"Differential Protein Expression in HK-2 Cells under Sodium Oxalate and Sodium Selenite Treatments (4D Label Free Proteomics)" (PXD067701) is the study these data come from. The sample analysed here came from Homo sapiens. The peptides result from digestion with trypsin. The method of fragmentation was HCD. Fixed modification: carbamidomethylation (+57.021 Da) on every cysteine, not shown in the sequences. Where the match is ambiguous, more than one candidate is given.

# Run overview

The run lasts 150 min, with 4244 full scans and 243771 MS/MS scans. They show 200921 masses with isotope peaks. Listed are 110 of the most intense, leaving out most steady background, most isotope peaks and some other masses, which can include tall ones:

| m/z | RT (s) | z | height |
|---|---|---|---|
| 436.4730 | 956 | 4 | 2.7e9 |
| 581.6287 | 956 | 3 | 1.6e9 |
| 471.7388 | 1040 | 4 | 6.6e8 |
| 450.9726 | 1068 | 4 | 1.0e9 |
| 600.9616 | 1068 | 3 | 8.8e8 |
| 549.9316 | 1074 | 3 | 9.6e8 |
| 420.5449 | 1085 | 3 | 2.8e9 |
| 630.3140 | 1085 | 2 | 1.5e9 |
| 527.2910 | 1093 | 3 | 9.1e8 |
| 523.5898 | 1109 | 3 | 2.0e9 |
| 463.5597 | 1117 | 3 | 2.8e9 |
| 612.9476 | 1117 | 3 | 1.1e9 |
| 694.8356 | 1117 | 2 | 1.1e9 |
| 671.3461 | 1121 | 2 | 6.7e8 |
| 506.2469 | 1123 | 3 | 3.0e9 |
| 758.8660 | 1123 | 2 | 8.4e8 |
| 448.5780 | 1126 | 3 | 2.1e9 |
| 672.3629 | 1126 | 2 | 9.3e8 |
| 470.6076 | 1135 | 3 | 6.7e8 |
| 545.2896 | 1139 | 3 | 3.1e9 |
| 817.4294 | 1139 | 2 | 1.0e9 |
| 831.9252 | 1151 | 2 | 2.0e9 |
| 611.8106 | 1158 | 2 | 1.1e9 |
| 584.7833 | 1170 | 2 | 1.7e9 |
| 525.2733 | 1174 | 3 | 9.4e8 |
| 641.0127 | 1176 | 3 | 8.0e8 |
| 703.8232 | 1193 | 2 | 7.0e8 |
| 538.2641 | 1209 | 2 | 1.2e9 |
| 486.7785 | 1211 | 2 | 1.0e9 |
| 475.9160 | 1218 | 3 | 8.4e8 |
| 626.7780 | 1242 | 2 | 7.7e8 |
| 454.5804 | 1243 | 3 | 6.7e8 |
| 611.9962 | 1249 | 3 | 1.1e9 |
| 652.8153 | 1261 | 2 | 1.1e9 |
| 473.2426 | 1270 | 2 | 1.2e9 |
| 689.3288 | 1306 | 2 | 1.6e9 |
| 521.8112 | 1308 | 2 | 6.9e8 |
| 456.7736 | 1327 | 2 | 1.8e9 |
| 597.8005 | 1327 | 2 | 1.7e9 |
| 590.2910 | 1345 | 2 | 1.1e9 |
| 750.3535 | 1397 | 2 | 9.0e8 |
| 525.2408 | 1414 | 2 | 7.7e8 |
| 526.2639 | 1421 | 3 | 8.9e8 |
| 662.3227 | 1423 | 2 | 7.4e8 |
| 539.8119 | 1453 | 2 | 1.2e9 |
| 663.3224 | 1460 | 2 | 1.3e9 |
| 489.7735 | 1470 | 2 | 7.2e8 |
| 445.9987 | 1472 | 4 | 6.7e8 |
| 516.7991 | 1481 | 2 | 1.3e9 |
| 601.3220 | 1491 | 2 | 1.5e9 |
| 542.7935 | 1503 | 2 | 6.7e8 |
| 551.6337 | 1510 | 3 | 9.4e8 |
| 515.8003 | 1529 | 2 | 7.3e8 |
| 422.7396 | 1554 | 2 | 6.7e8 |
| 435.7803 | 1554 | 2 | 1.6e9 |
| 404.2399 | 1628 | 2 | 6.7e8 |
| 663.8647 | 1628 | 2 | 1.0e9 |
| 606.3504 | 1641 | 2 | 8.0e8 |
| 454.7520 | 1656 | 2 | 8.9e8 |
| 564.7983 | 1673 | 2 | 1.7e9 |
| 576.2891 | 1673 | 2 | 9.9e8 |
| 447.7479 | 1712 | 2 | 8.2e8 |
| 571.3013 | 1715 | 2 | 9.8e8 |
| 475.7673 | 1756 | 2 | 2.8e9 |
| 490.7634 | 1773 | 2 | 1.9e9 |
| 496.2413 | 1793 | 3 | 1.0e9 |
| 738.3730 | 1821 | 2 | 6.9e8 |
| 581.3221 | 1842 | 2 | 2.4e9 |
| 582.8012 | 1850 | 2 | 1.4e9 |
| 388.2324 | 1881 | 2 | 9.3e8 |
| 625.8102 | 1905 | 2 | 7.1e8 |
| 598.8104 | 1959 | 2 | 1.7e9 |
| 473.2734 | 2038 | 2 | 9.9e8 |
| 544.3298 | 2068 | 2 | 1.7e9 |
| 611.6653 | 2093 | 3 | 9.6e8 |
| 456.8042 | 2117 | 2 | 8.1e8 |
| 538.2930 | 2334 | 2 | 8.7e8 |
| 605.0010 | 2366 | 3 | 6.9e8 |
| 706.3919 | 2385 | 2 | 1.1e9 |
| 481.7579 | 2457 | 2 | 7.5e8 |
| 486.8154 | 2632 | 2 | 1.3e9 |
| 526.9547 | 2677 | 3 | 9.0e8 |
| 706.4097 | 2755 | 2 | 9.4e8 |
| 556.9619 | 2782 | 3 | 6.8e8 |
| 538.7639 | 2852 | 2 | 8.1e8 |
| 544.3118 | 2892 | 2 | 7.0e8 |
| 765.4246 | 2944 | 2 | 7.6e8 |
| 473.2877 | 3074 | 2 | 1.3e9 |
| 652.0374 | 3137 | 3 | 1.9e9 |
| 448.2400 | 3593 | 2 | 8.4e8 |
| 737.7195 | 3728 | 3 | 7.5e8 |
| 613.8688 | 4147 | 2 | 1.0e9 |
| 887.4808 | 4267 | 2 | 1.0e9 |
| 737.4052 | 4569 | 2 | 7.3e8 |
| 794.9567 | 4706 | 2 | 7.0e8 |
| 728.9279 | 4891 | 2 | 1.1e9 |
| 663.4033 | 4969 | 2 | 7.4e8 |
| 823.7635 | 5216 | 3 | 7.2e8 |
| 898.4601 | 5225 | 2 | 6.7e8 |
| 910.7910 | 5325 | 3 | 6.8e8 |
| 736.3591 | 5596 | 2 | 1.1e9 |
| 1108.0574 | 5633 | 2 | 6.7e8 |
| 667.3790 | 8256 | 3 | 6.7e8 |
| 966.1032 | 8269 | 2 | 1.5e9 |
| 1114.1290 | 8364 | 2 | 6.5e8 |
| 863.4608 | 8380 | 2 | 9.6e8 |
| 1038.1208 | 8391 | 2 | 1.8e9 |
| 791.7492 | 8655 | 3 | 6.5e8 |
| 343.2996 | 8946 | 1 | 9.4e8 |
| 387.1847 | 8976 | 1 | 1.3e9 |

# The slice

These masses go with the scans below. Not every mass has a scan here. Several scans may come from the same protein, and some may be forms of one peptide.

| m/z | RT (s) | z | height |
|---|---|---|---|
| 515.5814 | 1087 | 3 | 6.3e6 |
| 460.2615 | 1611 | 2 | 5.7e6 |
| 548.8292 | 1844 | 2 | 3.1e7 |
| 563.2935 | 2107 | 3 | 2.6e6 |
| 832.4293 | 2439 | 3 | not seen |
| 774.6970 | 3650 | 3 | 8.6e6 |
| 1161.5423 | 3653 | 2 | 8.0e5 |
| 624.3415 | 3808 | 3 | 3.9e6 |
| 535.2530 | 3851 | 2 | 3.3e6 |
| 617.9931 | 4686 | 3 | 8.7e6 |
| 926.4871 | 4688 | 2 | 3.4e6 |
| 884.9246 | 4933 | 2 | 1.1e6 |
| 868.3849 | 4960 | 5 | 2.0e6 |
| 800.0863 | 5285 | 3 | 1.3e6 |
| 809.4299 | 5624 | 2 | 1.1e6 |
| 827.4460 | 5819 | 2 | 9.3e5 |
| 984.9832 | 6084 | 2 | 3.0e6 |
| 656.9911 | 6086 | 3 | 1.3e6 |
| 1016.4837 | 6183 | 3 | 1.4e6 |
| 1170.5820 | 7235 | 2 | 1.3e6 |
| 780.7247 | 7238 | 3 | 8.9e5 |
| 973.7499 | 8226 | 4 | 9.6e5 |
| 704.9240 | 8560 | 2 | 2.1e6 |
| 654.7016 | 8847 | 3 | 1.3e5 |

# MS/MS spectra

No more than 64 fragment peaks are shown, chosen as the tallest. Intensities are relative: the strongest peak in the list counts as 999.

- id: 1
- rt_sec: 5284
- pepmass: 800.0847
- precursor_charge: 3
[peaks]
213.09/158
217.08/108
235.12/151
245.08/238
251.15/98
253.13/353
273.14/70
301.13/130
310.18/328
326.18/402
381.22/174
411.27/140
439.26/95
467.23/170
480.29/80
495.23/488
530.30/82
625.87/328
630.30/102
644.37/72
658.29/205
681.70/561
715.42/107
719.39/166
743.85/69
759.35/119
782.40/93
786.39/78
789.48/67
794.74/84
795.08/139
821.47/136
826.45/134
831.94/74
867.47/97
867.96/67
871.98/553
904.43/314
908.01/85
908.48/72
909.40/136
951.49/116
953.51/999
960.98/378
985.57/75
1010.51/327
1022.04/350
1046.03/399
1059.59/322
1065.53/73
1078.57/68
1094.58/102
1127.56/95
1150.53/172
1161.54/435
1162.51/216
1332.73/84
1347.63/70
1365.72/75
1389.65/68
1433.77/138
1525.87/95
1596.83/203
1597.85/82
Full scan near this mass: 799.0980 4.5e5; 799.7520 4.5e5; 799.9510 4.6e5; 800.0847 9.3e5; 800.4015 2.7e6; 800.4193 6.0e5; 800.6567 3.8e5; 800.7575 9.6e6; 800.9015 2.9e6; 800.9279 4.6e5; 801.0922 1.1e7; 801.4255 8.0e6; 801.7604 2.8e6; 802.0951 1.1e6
Fragment annotation: 644.37 is y6, 715.42 is y7, 217.08 is b2, 826.45 is y8-H2O, 904.43 is b16-H2O^2
Candidate peptides:
#1 DTPLEHHLYVVSYEAAGEIVR (prob. 60%)
#2 other (prob. 40%)
Source protein: Dipeptidyl peptidase 9 (DPP9, Q86TI2), if the peptide is right

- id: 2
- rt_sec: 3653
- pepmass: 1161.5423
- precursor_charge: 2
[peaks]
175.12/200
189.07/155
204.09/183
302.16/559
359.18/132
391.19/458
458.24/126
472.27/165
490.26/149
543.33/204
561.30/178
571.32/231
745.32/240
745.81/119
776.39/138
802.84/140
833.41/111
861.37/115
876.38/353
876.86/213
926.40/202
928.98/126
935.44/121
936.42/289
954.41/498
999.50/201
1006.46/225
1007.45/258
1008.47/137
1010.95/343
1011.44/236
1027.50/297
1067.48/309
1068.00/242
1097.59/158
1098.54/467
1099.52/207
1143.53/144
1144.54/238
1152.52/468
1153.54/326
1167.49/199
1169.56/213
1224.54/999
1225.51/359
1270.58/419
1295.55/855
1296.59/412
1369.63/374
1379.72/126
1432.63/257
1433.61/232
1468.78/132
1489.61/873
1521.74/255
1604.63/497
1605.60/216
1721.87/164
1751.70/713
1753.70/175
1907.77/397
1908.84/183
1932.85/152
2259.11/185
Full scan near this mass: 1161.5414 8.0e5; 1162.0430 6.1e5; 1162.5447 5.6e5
Fragment annotation: 175.12 is y1, 391.19 is y3, 490.26 is y4, 561.30 is y5, 776.39 is y7, 936.42 is y8, 1007.45 is y9, 1167.49 is y10, 1295.55 is y12, 1432.63 is y13, 1489.61 is y14, 745.32 is y14^2, 1604.63 is y15, 802.84 is y15^2, 1751.70 is y16, 876.38 is y16^2, 954.41 is y18^2, 1010.95 is y19^2, 1067.48 is y20^2, 302.16 is b3, 472.27 is b5, 571.32 is b6, 833.41 is b8, 1027.50 is b10, 1098.54 is b11, 543.33 is a6, 999.50 is a10, 1152.52 is prec-H2O^2
Candidate peptides:
#1 GMLLGVFDGHAGCACSQAVSER (prob. 99%)
Source protein: [Pyruvate dehydrogenase [acetyl-transferring]]-phosphatase 1, mitochondrial (PDP1, Q9P0J1)

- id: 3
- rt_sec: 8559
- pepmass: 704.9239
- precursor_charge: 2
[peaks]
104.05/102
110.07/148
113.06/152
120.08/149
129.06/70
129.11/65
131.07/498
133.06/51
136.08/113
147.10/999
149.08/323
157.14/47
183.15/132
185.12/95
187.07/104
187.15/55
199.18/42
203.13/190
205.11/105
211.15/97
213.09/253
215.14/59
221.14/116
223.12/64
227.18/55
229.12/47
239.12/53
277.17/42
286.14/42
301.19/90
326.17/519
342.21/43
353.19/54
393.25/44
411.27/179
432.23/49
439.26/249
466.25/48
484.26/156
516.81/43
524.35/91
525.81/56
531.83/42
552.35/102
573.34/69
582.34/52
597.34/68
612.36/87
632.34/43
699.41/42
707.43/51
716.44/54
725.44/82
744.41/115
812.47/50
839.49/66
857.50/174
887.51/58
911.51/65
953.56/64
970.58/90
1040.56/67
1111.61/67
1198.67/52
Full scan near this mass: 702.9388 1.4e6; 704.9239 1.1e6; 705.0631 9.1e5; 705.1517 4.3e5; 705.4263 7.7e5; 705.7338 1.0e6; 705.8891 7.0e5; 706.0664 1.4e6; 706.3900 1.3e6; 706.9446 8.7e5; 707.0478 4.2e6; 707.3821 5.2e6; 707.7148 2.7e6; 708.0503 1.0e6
Fragment annotation: 133.06 is y1, 484.26 is y4, 597.34 is y5, 744.41 is y6, 857.50 is y7, 970.58 is y8, 211.15 is b2, 326.17 is b3, 439.26 is b4, 552.35 is b5, 531.83 is b9^2, 229.12 is y2-NH3, 466.25 is y4-H2O, 839.49 is y7-H2O, 953.56 is y8-NH3, 573.34 is b10-H2O^2, 183.15 is a2, 411.27 is a4, 524.35 is a5, 342.21 is DLI internal, 699.41 is PDLIIF internal, 110.07 is Imm-H, 120.08 is Imm-F
Candidate peptides:
#1 LPDLIIFLHTLN (prob. 99%)
Source protein: Small ribosomal subunit protein uS2m (MRPS2, Q9Y399)

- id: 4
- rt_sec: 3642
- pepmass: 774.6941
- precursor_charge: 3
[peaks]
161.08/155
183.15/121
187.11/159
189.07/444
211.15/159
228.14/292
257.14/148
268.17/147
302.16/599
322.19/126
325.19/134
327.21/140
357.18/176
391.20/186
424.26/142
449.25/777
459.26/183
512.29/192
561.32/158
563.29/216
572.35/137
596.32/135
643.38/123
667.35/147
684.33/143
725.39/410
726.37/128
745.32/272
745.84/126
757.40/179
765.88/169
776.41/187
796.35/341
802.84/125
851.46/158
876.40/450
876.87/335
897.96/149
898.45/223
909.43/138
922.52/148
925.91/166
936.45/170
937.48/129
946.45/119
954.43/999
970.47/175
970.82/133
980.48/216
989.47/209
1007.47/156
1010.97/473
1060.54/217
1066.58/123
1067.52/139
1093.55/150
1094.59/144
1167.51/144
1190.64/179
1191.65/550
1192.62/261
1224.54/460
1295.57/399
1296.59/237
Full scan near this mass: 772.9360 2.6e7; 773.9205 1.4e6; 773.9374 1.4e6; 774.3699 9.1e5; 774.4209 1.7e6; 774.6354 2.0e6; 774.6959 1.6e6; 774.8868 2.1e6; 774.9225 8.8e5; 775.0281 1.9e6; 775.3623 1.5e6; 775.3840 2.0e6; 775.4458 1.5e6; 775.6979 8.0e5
The same neutral mass as scan 2, at another charge and at about the same time. Recurring here: that scan's y7, y9, y10, y12, y14^2, y15^2, y18^2 and y19^2.
Fragment annotation: 391.20 is y3, 776.41 is y7, 936.45 is y8, 1007.47 is y9, 1167.51 is y10, 1224.54 is y11, 1295.57 is y12, 745.32 is y14^2, 802.84 is y15^2, 925.91 is y17^2, 954.43 is y18^2, 1010.97 is y19^2, 1067.52 is y20^2, 189.07 is b2, 302.16 is b3, 989.47 is y9-H2O, 161.08 is a2
Candidate peptides:
#1 GMLLGVFDGHAGCACSQAVSER (prob. 90%)
Source protein: [Pyruvate dehydrogenase [acetyl-transferring]]-phosphatase 1, mitochondrial (PDP1, Q9P0J1)

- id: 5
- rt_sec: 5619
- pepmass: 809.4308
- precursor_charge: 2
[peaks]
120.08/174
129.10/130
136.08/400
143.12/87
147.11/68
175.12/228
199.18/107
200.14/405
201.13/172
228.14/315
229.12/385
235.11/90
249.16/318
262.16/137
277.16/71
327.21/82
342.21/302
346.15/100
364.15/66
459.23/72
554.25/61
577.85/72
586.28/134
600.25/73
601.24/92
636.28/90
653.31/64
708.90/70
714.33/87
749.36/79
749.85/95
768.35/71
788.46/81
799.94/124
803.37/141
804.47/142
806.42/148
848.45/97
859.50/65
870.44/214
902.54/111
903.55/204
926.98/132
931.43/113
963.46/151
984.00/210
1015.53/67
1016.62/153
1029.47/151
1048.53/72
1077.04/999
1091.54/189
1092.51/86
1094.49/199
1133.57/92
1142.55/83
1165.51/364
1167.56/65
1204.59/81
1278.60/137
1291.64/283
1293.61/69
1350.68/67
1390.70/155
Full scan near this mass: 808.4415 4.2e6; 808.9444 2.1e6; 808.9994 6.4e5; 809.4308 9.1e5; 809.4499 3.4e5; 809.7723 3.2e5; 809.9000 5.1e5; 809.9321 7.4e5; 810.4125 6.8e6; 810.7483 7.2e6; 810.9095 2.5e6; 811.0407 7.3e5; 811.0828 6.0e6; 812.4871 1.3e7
Fragment annotation: 175.12 is y1, 262.16 is y2, 636.28 is y5, 749.36 is y6, 848.45 is y7, 963.46 is y8, 1091.54 is y9, 1204.59 is y10, 1291.64 is y11, 1390.70 is y12, 228.14 is b2, 327.21 is b3, 200.14 is a2
Candidate peptides:
#1 NIVSLQDVLMQDSR (prob. 99%)
Source protein: Cyclin-dependent kinase 1 (CDK1, P06493)

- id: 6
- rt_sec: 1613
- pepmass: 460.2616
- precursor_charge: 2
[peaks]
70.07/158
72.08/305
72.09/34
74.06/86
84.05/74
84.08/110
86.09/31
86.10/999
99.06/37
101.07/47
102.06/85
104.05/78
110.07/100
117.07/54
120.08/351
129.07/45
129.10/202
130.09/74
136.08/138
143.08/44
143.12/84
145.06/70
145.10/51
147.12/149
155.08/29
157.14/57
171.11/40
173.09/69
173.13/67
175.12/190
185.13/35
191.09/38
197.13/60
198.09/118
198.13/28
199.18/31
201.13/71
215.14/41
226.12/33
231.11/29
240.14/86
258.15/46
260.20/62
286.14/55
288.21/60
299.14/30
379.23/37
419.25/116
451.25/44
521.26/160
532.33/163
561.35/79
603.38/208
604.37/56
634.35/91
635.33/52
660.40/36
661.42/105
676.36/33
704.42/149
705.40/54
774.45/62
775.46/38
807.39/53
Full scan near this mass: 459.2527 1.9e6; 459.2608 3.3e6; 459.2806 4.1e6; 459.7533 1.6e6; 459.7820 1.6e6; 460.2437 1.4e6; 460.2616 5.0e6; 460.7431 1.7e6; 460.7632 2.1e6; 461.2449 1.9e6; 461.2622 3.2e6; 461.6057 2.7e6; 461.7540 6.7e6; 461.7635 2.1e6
Fragment annotation: 175.12 is y1, 288.21 is y2, 419.25 is y3, 532.33 is y4, 603.38 is y5, 704.42 is y6, 775.46 is y7, 145.06 is b2, 379.23 is y7-H2O^2, 198.09 is b3-H2O, 299.14 is b4-H2O, 117.07 is a2, 451.25 is prec-H2O^2, 74.06 is Imm-T, 86.10 is Imm-L/I, 104.05 is Imm-M
Candidate peptides:
#1 GSATALMIR (prob. 99%)
Source protein: Small ribosomal subunit protein uS2m (MRPS2, Q9Y399)

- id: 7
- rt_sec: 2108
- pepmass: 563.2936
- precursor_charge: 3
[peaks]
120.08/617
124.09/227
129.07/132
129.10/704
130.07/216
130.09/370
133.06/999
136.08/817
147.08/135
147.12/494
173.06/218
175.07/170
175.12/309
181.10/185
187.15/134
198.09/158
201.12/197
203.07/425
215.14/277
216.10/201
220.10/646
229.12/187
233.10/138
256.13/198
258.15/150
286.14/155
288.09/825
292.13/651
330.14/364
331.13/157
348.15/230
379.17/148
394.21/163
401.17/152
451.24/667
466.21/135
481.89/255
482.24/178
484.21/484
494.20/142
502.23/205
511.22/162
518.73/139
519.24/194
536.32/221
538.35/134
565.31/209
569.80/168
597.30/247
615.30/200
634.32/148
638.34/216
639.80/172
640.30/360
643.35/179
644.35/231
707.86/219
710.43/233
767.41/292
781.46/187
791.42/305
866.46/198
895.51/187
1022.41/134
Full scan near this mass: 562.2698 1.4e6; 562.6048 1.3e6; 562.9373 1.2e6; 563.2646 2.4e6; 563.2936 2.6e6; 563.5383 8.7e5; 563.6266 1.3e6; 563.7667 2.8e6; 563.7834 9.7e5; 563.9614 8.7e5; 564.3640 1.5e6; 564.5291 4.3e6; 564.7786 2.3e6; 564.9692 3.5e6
Fragment annotation: 175.12 is y1, 538.35 is y4, 710.43 is y6, 781.46 is y7, 895.51 is y8, 569.80 is y10^2, 634.32 is y11^2, 707.86 is y12^2, 175.07 is b2, 256.13 is b3-H2O, 147.08 is a2, 120.08 is Imm-F
Candidate peptides:
#1 SSVFEDQNAATHLIR (prob. 98%)
Source protein: [Pyruvate dehydrogenase [acetyl-transferring]]-phosphatase 1, mitochondrial (PDP1, Q9P0J1)

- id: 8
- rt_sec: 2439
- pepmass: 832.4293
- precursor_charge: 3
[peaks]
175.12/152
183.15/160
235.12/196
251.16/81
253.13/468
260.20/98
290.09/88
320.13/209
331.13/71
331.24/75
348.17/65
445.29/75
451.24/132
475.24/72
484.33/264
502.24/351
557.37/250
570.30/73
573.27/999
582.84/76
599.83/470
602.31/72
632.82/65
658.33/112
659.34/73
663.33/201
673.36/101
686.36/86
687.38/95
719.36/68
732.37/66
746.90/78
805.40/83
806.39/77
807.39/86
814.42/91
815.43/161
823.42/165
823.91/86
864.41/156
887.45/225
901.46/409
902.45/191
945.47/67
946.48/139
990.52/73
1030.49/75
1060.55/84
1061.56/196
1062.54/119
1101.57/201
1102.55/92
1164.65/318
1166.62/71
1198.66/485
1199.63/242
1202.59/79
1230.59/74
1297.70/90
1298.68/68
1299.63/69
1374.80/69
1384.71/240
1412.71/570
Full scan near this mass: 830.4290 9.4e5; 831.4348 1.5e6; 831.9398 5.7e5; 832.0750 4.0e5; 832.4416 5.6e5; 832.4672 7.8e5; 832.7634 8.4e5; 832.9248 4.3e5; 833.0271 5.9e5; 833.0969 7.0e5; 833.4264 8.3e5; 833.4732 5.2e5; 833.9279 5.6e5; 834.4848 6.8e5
Fragment annotation: 175.12 is y1, 475.24 is y3, 901.46 is y7, 451.24 is y7^2, 1030.49 is y8, 1202.59 is y10, 658.33 is y11^2, 887.45 is y15^2, 823.42 is b7, 805.40 is b7-H2O, 806.39 is b7-NH3, 902.45 is b8-H2O, 183.15 is a2
Candidate peptides:
#1 IPPNYHTPPYLTAEPEVTYHR (prob. 90%)
Source protein: [Pyruvate dehydrogenase [acetyl-transferring]]-phosphatase 1, mitochondrial (PDP1, Q9P0J1)

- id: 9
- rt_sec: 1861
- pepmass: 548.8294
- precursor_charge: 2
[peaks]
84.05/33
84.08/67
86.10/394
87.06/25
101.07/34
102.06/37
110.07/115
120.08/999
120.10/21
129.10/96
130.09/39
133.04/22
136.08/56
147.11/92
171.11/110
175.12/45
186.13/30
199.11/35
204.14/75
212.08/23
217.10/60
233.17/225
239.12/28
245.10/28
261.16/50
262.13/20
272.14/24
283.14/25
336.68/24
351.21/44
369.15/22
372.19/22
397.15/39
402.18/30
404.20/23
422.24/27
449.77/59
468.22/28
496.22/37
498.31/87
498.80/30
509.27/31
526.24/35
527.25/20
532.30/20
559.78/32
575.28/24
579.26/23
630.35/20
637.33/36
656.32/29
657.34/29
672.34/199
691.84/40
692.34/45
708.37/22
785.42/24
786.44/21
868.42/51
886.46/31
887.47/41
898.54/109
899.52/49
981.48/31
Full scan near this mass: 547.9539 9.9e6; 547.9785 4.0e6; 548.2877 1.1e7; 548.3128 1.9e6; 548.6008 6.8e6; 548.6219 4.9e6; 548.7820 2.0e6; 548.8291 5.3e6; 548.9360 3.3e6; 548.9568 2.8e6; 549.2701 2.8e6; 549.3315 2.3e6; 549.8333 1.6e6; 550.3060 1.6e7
Fragment annotation: no ion series assigned
Candidate peptides: no reliable match

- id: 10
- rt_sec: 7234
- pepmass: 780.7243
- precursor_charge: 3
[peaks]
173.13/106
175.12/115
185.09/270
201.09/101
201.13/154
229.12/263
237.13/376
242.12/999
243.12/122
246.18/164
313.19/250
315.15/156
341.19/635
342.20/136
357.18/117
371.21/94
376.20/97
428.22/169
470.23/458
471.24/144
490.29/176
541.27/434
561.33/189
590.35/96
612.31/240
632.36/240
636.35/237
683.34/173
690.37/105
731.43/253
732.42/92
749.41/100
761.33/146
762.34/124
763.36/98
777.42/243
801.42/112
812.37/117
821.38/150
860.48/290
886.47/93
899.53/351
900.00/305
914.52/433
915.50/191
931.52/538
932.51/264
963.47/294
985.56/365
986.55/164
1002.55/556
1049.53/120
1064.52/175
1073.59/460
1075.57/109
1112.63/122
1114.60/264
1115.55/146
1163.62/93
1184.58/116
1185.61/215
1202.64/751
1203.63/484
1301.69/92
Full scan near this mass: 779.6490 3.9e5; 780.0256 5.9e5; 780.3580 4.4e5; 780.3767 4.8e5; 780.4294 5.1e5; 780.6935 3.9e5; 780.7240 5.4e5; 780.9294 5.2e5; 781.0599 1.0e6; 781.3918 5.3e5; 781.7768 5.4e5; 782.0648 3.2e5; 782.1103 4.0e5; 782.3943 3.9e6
Fragment annotation: 246.18 is y2, 690.37 is y6, 777.42 is y7, 963.47 is y9, 1064.52 is y10, 821.38 is b6, 237.13 is a2
Candidate peptides:
#1 TYWQELIDLNTGESTDIDVK (prob. 90%)
Source protein: [Pyruvate dehydrogenase [acetyl-transferring]]-phosphatase 1, mitochondrial (PDP1, Q9P0J1)

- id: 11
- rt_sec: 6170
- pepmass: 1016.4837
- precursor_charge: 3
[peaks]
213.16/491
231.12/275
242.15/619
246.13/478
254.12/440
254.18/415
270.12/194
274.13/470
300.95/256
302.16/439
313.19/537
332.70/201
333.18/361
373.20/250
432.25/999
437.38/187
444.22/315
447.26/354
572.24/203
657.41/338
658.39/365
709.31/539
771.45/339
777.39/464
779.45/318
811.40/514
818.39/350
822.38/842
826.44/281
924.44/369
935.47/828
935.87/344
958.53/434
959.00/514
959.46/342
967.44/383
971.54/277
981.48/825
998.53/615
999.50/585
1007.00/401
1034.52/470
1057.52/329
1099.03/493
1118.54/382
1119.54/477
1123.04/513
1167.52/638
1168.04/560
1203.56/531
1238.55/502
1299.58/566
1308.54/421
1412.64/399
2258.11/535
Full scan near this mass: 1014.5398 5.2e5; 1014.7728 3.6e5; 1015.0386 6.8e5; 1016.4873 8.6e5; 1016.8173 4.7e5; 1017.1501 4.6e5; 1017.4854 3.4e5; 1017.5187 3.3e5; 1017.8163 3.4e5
Fragment annotation: 333.18 is y3, 432.25 is y4, 981.48 is y9, 1118.54 is y10, 1167.52 is y20^2, 1238.55 is y22^2, 231.12 is b2, 302.16 is b3, 444.22 is b5, 1299.58 is b13, 1412.64 is b14, 1119.54 is y10 M+1
Candidate peptides:
#1 VMAAAQAAHADDFIQEMEHGIYTDVGEK (prob. 90%)
Source protein: Antigen peptide transporter 2 (TAP2, Q03519)

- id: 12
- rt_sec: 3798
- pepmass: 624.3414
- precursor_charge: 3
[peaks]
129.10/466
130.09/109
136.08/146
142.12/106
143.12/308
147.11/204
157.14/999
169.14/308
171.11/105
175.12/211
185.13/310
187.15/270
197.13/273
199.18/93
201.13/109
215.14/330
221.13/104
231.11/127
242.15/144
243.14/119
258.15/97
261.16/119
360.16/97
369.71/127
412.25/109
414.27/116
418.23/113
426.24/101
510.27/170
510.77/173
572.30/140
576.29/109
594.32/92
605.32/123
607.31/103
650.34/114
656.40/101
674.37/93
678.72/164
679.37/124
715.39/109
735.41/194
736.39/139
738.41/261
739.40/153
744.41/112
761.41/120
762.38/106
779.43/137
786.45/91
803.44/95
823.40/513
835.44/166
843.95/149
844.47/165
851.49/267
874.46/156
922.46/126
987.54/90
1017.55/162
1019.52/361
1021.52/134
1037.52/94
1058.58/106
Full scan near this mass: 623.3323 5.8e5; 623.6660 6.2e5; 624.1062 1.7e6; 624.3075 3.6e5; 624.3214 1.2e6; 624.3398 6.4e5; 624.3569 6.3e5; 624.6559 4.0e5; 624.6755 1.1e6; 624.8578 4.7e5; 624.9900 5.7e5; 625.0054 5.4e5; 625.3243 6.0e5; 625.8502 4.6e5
Fragment annotation: 175.12 is y1, 674.37 is y5, 803.44 is y6, 874.46 is y7, 987.54 is y8, 1058.58 is y9, 594.32 is y10^2, 185.13 is b2, 157.14 is a2
Candidate peptides:
#1 ALEELQEALAEKEELR (prob. 95%)
Source protein: Protein Hook homolog 1 (HOOK1, Q9UJC3)

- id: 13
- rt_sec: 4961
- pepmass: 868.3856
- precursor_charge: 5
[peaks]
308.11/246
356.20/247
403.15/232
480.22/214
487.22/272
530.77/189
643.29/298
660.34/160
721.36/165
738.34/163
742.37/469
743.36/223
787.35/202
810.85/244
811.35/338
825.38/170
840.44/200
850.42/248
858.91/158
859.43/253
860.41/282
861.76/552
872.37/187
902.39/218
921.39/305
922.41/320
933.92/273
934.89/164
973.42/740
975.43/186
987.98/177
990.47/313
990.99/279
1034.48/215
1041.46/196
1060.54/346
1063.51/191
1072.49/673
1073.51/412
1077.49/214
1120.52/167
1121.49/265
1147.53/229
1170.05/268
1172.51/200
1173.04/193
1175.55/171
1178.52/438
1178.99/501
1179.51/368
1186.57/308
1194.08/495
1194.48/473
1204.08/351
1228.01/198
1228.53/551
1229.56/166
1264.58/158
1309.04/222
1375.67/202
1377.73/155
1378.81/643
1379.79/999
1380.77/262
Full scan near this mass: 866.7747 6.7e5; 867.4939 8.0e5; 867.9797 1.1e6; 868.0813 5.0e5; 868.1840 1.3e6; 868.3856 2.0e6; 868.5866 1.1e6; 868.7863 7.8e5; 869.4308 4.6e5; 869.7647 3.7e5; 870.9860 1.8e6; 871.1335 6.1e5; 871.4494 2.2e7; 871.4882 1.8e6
Fragment annotation: 810.85 is y13^2, 933.92 is y15^2, 872.37 is y21^3, 921.39 is y22^3, 1121.49 is y27^3, 480.22 is b4, 643.29 is b5, 902.39 is b7, 973.42 is b8, 487.22 is b8^2, 1072.49 is b9, 787.35 is b13^2, 403.15 is CQN internal, 811.35 is y13^2 M+1
Candidate peptides:
#1 DQHVYVCAVCQNVFCVDCDVFVHDSLHCCPGCIHK isolated at M+3 (prob. 90%)
Source protein: General transcription factor IIH subunit 2-like protein (GTF2H2C, Q6P1K8) (or a close relative)

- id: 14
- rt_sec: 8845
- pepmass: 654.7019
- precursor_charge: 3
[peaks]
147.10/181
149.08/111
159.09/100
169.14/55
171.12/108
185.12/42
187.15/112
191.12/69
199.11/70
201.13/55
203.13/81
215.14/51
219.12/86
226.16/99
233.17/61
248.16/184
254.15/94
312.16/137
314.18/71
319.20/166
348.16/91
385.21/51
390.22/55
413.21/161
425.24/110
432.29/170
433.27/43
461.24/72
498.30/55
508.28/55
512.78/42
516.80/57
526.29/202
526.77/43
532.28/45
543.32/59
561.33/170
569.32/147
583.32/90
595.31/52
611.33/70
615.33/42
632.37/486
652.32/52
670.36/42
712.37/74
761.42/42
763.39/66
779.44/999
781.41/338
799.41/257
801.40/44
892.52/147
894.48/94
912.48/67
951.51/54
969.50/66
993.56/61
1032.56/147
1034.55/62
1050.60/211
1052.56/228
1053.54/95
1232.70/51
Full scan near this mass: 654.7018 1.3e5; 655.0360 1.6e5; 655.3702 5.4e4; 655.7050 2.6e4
Fragment annotation: 248.16 is y2, 319.20 is y3, 432.29 is y4, 561.33 is y5, 632.37 is y6, 779.44 is y7, 390.22 is y7^2, 892.52 is y8, 993.56 is y9, 1050.60 is y10, 199.11 is b2, 413.21 is b4, 526.29 is b5, 712.37 is b6, 799.41 is b7, 912.48 is b8, 969.50 is b9, 543.32 is y5-H2O, 761.42 is y7-H2O, 1032.56 is y10-H2O, 516.80 is y10-H2O^2, 1232.70 is y12-H2O, 508.28 is b5-H2O, 781.41 is b7-H2O, 894.48 is b8-H2O, 951.51 is b9-H2O, 1052.56 is b10-H2O, 171.12 is a2, 385.21 is a4, 498.30 is a5, 187.15 is TI-CO internal, 191.12 is FA-CO internal, 201.13 is SI internal, 215.14 is TI internal, 219.12 is FA internal, 312.16 is PVD internal, 314.18 is AEL internal, 348.16 is FAE internal, 425.24 is PVDI internal, 461.24 is IFAE internal, 611.33 is PVDIW internal, 159.09 is Imm-W
Candidate peptides:
#1 TPVDIWSIGTIFAELATK (prob. 99%)
Source protein: Cyclin-dependent kinase 1 (CDK1, P06493)

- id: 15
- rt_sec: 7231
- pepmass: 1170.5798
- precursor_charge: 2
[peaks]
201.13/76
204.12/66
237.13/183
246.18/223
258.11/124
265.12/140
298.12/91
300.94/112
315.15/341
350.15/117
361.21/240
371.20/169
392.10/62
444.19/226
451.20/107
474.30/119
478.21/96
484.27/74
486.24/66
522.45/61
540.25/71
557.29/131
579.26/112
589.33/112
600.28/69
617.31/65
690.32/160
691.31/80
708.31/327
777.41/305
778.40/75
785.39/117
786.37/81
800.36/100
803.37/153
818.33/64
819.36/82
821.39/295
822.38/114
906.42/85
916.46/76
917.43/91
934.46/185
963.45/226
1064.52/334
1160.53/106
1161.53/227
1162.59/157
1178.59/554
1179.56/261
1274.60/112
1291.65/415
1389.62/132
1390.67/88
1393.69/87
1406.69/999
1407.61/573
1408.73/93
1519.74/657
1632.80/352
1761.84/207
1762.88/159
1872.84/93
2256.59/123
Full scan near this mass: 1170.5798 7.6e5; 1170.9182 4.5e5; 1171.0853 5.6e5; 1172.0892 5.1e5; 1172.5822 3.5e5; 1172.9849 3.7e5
Same neutral mass as scan 10, in a different charge state and at about the same time. Recurring here: scan 10's b6, y2, y7, y9 and y10.
Fragment annotation: 246.18 is y2, 361.21 is y3, 474.30 is y4, 589.33 is y5, 777.41 is y7, 963.45 is y9, 1064.52 is y10, 1291.65 is y12, 1406.69 is y13, 1519.74 is y14, 265.12 is b2, 451.20 is b3, 579.26 is b4, 708.31 is b5, 821.39 is b6, 934.46 is b7, 1162.59 is b9, 1160.53 is y11-H2O, 1161.53 is y11-NH3, 1274.60 is y12-NH3, 1389.62 is y13-NH3, 803.37 is b6-H2O, 916.46 is b7-H2O, 917.43 is b7-NH3, 237.13 is a2, 258.11 is QE internal, 350.15 is YW internal, 371.20 is QEL internal, 444.19 is WQE internal, 478.21 is YWQ internal
Candidate peptides:
#1 TYWQELIDLNTGESTDIDVK (prob. 99%)
Source protein: [Pyruvate dehydrogenase [acetyl-transferring]]-phosphatase 1, mitochondrial (PDP1, Q9P0J1)

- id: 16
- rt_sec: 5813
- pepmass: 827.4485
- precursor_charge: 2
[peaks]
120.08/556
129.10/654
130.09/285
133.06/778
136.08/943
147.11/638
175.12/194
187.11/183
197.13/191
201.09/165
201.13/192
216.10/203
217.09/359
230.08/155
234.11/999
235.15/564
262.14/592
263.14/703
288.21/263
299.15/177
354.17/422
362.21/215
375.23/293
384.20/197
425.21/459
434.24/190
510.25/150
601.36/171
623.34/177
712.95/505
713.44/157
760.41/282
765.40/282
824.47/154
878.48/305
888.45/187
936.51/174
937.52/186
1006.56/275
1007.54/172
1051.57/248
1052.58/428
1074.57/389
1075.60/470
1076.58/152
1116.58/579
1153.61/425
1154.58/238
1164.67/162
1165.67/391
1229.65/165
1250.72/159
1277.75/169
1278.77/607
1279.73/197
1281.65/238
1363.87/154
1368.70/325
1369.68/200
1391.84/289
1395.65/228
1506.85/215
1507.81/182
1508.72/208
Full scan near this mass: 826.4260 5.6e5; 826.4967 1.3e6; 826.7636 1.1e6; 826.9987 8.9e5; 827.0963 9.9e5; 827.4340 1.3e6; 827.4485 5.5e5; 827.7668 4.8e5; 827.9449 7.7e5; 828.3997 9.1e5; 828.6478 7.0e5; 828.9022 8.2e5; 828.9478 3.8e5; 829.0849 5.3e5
Fragment annotation: 175.12 is y1, 288.21 is y2, 765.40 is y6, 878.48 is y7, 1153.61 is y9, 1281.65 is y11, 1368.70 is y12, 187.11 is b2, 120.08 is Imm-F
Candidate peptides:
#1 VSVSGAFQINTFDLR (prob. 85%)
#2 other (prob. 15%)
Source protein: Lysosome-associated membrane glycoprotein 2 (LAMP2, P13473)

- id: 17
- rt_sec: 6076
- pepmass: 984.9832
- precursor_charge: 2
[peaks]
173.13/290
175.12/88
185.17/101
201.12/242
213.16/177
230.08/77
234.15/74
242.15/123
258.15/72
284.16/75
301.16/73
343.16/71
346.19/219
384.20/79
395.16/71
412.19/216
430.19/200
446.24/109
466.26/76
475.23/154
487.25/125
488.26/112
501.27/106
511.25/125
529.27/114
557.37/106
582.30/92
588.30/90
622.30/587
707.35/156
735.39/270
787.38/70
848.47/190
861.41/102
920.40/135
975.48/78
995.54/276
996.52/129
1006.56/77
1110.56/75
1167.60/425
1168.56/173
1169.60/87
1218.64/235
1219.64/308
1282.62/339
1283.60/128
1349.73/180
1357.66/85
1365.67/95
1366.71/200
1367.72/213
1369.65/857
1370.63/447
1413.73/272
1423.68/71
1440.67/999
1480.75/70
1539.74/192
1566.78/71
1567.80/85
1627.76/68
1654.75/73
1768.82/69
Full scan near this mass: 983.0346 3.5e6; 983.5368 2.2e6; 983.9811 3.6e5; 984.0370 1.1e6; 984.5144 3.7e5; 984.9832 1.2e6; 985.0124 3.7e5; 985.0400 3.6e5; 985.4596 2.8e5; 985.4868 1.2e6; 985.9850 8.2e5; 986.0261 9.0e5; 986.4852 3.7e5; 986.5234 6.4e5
Fragment annotation: 175.12 is y1, 346.19 is y3, 475.23 is y4, 622.30 is y5, 735.39 is y6, 848.47 is y7, 995.54 is y8, 1110.56 is y9, 1167.60 is y10, 1282.62 is y11, 1369.65 is y12, 1440.67 is y13, 1539.74 is y14, 1654.75 is y15, 1768.82 is y17, 201.12 is b2, 258.15 is b3, 430.19 is b5, 529.27 is b6, 1423.68 is y13-NH3, 412.19 is b5-H2O, 511.25 is b6-H2O, 582.30 is b7-H2O, 173.13 is a2, 230.08 is GGD internal, 343.16 is LGGD internal
Candidate peptides:
#1 SLGGDVASDGDFLIFEGNR (prob. 99%)
Source protein: Transcription elongation factor SPT5 (SUPT5H, O00267)

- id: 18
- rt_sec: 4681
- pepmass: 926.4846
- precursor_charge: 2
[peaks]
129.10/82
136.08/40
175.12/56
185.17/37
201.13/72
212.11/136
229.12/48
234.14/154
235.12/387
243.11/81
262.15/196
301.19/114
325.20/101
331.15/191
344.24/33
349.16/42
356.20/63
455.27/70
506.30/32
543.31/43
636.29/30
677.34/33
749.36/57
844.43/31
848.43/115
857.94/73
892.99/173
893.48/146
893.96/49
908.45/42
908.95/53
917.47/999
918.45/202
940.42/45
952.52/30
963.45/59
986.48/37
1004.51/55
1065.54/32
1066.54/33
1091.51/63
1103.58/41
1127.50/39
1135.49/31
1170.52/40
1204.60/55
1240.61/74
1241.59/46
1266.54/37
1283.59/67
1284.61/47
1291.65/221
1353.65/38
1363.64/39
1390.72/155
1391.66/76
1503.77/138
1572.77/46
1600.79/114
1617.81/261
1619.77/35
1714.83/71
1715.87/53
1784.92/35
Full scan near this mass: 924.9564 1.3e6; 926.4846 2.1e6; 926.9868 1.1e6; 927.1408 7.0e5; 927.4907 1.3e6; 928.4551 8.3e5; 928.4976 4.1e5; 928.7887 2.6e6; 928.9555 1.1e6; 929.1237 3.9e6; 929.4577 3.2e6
Relative to scan 5, the neutral mass is about 234.11 Da heavier. The peaks in common include that scan's y5, y6, y7, y8, y9, y10, y11 and y12.
Fragment annotation: 175.12 is y1, 262.15 is y2, 636.29 is y5, 749.36 is y6, 848.43 is y7, 963.45 is y8, 1091.51 is y9, 1204.60 is y10, 1291.65 is y11, 1390.72 is y12, 1503.77 is y13, 1617.81 is y14, 857.94 is y15^2, 235.12 is b2, 349.16 is b3, 1004.51 is b9, 1103.58 is b10, 1600.79 is y14-NH3, 331.15 is b3-H2O, 543.31 is b5-H2O, 1572.77 is b14-H2O, 917.47 is prec-H2O^2
Candidate peptides:
#1 HPNIVSLQDVLMQDSR (prob. 99%)
Source protein: Cyclin-dependent kinase 1 (CDK1, P06493)

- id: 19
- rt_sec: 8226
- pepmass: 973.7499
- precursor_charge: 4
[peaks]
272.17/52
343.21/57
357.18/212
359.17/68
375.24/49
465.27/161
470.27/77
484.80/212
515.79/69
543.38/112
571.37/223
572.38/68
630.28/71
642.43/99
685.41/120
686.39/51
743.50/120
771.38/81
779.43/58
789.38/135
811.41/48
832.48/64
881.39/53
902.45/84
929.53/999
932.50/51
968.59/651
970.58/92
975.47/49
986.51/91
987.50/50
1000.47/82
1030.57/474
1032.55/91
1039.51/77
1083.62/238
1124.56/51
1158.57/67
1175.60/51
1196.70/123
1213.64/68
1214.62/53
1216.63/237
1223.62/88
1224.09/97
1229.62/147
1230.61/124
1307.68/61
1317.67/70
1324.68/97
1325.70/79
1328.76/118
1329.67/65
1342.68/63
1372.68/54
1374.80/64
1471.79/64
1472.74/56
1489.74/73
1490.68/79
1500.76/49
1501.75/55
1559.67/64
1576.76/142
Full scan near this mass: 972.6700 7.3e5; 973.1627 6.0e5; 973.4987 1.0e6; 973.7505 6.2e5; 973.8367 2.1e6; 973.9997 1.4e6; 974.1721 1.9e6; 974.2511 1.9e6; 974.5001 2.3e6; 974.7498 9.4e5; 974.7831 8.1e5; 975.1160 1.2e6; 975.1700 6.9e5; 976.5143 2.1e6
Fragment annotation: 642.43 is y6, 968.59 is y9, 484.80 is y9^2, 1083.62 is y10, 1196.70 is y11, 357.18 is b3, 470.27 is b4, 630.28 is b5, 1307.68 is y24-NH3^2
Candidate peptides:
#1 DLQLCSETASGVDVGGQHEWGELVQLDPQTVGVIVR (prob. 60%)
#2 other (prob. 40%)
Source protein: Transcription elongation factor SPT5 (SUPT5H, O00267), if the peptide is right

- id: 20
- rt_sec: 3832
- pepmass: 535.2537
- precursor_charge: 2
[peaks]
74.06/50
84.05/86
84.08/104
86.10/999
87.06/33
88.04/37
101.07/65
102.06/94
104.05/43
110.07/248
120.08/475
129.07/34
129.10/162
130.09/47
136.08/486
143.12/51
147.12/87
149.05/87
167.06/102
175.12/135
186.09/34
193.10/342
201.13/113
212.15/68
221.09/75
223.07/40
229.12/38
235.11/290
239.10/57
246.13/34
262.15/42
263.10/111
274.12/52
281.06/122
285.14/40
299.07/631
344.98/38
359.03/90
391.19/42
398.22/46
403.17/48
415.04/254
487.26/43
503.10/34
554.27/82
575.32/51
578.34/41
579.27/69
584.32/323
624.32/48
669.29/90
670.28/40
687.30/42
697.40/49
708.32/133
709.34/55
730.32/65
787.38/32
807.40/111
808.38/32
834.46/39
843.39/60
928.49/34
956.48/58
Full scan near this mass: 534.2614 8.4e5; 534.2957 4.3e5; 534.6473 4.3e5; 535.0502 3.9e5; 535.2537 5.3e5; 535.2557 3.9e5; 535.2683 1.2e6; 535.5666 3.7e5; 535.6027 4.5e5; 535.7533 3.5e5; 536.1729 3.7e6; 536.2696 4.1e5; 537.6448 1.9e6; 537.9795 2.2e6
Fragment annotation: 175.12 is y1, 579.27 is y4, 708.32 is y5, 807.40 is y6, 263.10 is b2, 88.04 is a1, 235.11 is a2, 403.17 is ECL internal, 84.05 is Imm-E-H2O, 86.10 is Imm-L/I, 102.06 is Imm-E, 104.05 is Imm-M, 120.08 is Imm-F
Candidate peptides:
#1 DFVECLMR (prob. 40%)
#2 other (prob. 60%)
Source protein: Formin-like protein 2 (FMNL2, Q96PY5) (or a close relative), if the peptide is right

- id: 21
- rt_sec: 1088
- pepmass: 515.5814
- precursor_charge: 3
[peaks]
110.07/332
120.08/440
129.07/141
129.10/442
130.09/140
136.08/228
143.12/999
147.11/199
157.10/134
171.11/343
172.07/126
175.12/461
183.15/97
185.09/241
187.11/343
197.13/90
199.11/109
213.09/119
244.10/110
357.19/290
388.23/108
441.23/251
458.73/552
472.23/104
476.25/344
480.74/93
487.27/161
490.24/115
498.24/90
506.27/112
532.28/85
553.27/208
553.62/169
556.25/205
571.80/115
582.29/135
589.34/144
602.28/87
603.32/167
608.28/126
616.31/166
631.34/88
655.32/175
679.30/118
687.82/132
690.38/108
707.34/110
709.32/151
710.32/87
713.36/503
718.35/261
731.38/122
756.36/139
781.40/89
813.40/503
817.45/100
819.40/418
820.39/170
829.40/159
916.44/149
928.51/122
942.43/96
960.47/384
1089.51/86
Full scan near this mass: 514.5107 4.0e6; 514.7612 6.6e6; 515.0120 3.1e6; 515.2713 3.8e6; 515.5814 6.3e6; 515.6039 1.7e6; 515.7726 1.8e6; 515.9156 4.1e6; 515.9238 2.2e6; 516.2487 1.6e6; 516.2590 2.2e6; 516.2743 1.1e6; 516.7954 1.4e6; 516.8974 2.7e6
Fragment annotation: 175.12 is y1, 441.23 is y3, 556.25 is y4, 655.32 is y5, 813.40 is y7, 960.47 is y8, 480.74 is y8^2, 1089.51 is y9, 602.28 is y10^2, 687.82 is y12^2, 171.11 is b2, 679.30 is y12-NH3^2, 143.12 is a2, 110.07 is Imm-H, 120.08 is Imm-F
Candidate peptides:
#1 AVGNNEFGTVDHER (prob. 99%)
Source protein: [Pyruvate dehydrogenase [acetyl-transferring]]-phosphatase 1, mitochondrial (PDP1, Q9P0J1)

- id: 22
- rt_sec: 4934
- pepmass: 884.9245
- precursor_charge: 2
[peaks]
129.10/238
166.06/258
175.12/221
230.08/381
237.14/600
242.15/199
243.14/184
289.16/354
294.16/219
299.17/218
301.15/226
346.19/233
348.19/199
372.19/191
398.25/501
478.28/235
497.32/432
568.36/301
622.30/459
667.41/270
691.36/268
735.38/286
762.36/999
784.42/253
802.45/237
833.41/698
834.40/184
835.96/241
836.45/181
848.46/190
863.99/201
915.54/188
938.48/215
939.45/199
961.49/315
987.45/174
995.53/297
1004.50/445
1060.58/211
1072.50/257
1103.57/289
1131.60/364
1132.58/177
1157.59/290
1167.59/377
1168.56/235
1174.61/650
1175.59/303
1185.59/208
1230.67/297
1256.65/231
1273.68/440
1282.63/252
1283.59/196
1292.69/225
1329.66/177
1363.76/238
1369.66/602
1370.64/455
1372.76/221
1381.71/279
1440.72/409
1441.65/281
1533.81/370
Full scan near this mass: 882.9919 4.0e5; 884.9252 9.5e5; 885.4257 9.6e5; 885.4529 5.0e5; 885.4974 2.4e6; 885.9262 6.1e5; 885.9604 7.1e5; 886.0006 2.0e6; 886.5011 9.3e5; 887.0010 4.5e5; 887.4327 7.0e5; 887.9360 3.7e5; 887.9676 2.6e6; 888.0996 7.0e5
Compared with scan 17, this peptide measures about 200.12 Da lighter. The peaks in common include that scan's y3, y5, y6, y7, y8, y10, y11 and y12. Shifted by that mass: that scan's b5 to 230.08 (b3 here).
Fragment annotation: 175.12 is y1, 289.16 is y2, 346.19 is y3, 622.30 is y5, 735.38 is y6, 848.46 is y7, 995.53 is y8, 1167.59 is y10, 1282.63 is y11, 1369.66 is y12, 1440.72 is y13, 230.08 is b3
Candidate peptides:
#1 GGDVASDGDFLIFEGNR (prob. 99%)
Source protein: Transcription elongation factor SPT5 (SUPT5H, O00267)

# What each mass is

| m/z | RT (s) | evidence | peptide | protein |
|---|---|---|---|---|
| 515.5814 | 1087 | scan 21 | AVGNNEFGTVDHER | PDP1 |
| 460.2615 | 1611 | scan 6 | GSATALMIR | MRPS2 |
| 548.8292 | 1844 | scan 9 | no label | - |
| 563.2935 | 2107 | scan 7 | SSVFEDQNAATHLIR | PDP1 |
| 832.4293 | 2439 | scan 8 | IPPNYHTPPYLTAEPEVTYHR | PDP1 |
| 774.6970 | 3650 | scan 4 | GMLLGVFDGHAGCACSQAVSER | PDP1 |
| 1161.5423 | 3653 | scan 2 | GMLLGVFDGHAGCACSQAVSER | PDP1 |
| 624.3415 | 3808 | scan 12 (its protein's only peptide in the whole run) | ALEELQEALAEKEELR | HOOK1 (rests on one peptide) |
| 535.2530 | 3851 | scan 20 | DFVECLMR (only a guess) | FMNL2 (or a close relative), if the peptide is right |
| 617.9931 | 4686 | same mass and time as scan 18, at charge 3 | HPNIVSLQDVLMQDSR | CDK1 |
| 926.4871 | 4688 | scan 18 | HPNIVSLQDVLMQDSR | CDK1 |
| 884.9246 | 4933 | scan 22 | GGDVASDGDFLIFEGNR | SUPT5H |
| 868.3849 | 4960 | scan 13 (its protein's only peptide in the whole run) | DQHVYVCAVCQNVFCVDCDVFVHDSLHCCPGCIHK isolated at M+3 | GTF2H2C (or a close relative) (rests on one peptide) |
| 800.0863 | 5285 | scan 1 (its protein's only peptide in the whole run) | DTPLEHHLYVVSYEAAGEIVR (uncertain) | DPP9, if the peptide is right (rests on one peptide) |
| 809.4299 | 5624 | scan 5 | NIVSLQDVLMQDSR | CDK1 |
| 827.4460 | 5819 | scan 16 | VSVSGAFQINTFDLR | LAMP2 |
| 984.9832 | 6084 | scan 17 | SLGGDVASDGDFLIFEGNR | SUPT5H |
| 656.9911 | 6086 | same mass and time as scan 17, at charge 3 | SLGGDVASDGDFLIFEGNR | SUPT5H |
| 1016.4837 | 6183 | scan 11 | VMAAAQAAHADDFIQEMEHGIYTDVGEK | TAP2 |
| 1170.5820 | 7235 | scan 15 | TYWQELIDLNTGESTDIDVK | PDP1 |
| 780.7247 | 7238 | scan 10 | TYWQELIDLNTGESTDIDVK | PDP1 |
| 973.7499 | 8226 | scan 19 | DLQLCSETASGVDVGGQHEWGELVQLDPQTVGVIVR (uncertain) | SUPT5H, if the peptide is right |
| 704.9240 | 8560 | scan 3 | LPDLIIFLHTLN | MRPS2 |
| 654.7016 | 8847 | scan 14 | TPVDIWSIGTIFAELATK | CDK1 |

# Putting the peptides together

- Scans 2, 4, 7, 8, 10, 15 and 21: 5 peptides of [Pyruvate dehydrogenase [acetyl-transferring]]-phosphatase 1, mitochondrial (PDP1, Q9P0J1). These scans cover residues 137-158, 214-233, 385-405, 470-484 and 486-499 of its 537 residues.
- Scans 3 and 6: 2 peptides of Small ribosomal subunit protein uS2m (MRPS2, Q9Y399). These scans cover residues 42-50 and 189-200 of its 296 residues.
- Scans 5, 14 and 18: 3 peptides of Cyclin-dependent kinase 1 (CDK1, P06493). These scans cover residues 60-75 and 183-200 of its 297 residues.
- Scans 17 and 22: 2 peptides of Transcription elongation factor SPT5 (SUPT5H, O00267). These scans cover residues 347-365 of its 1087 residues. Scan 19 may belong here too.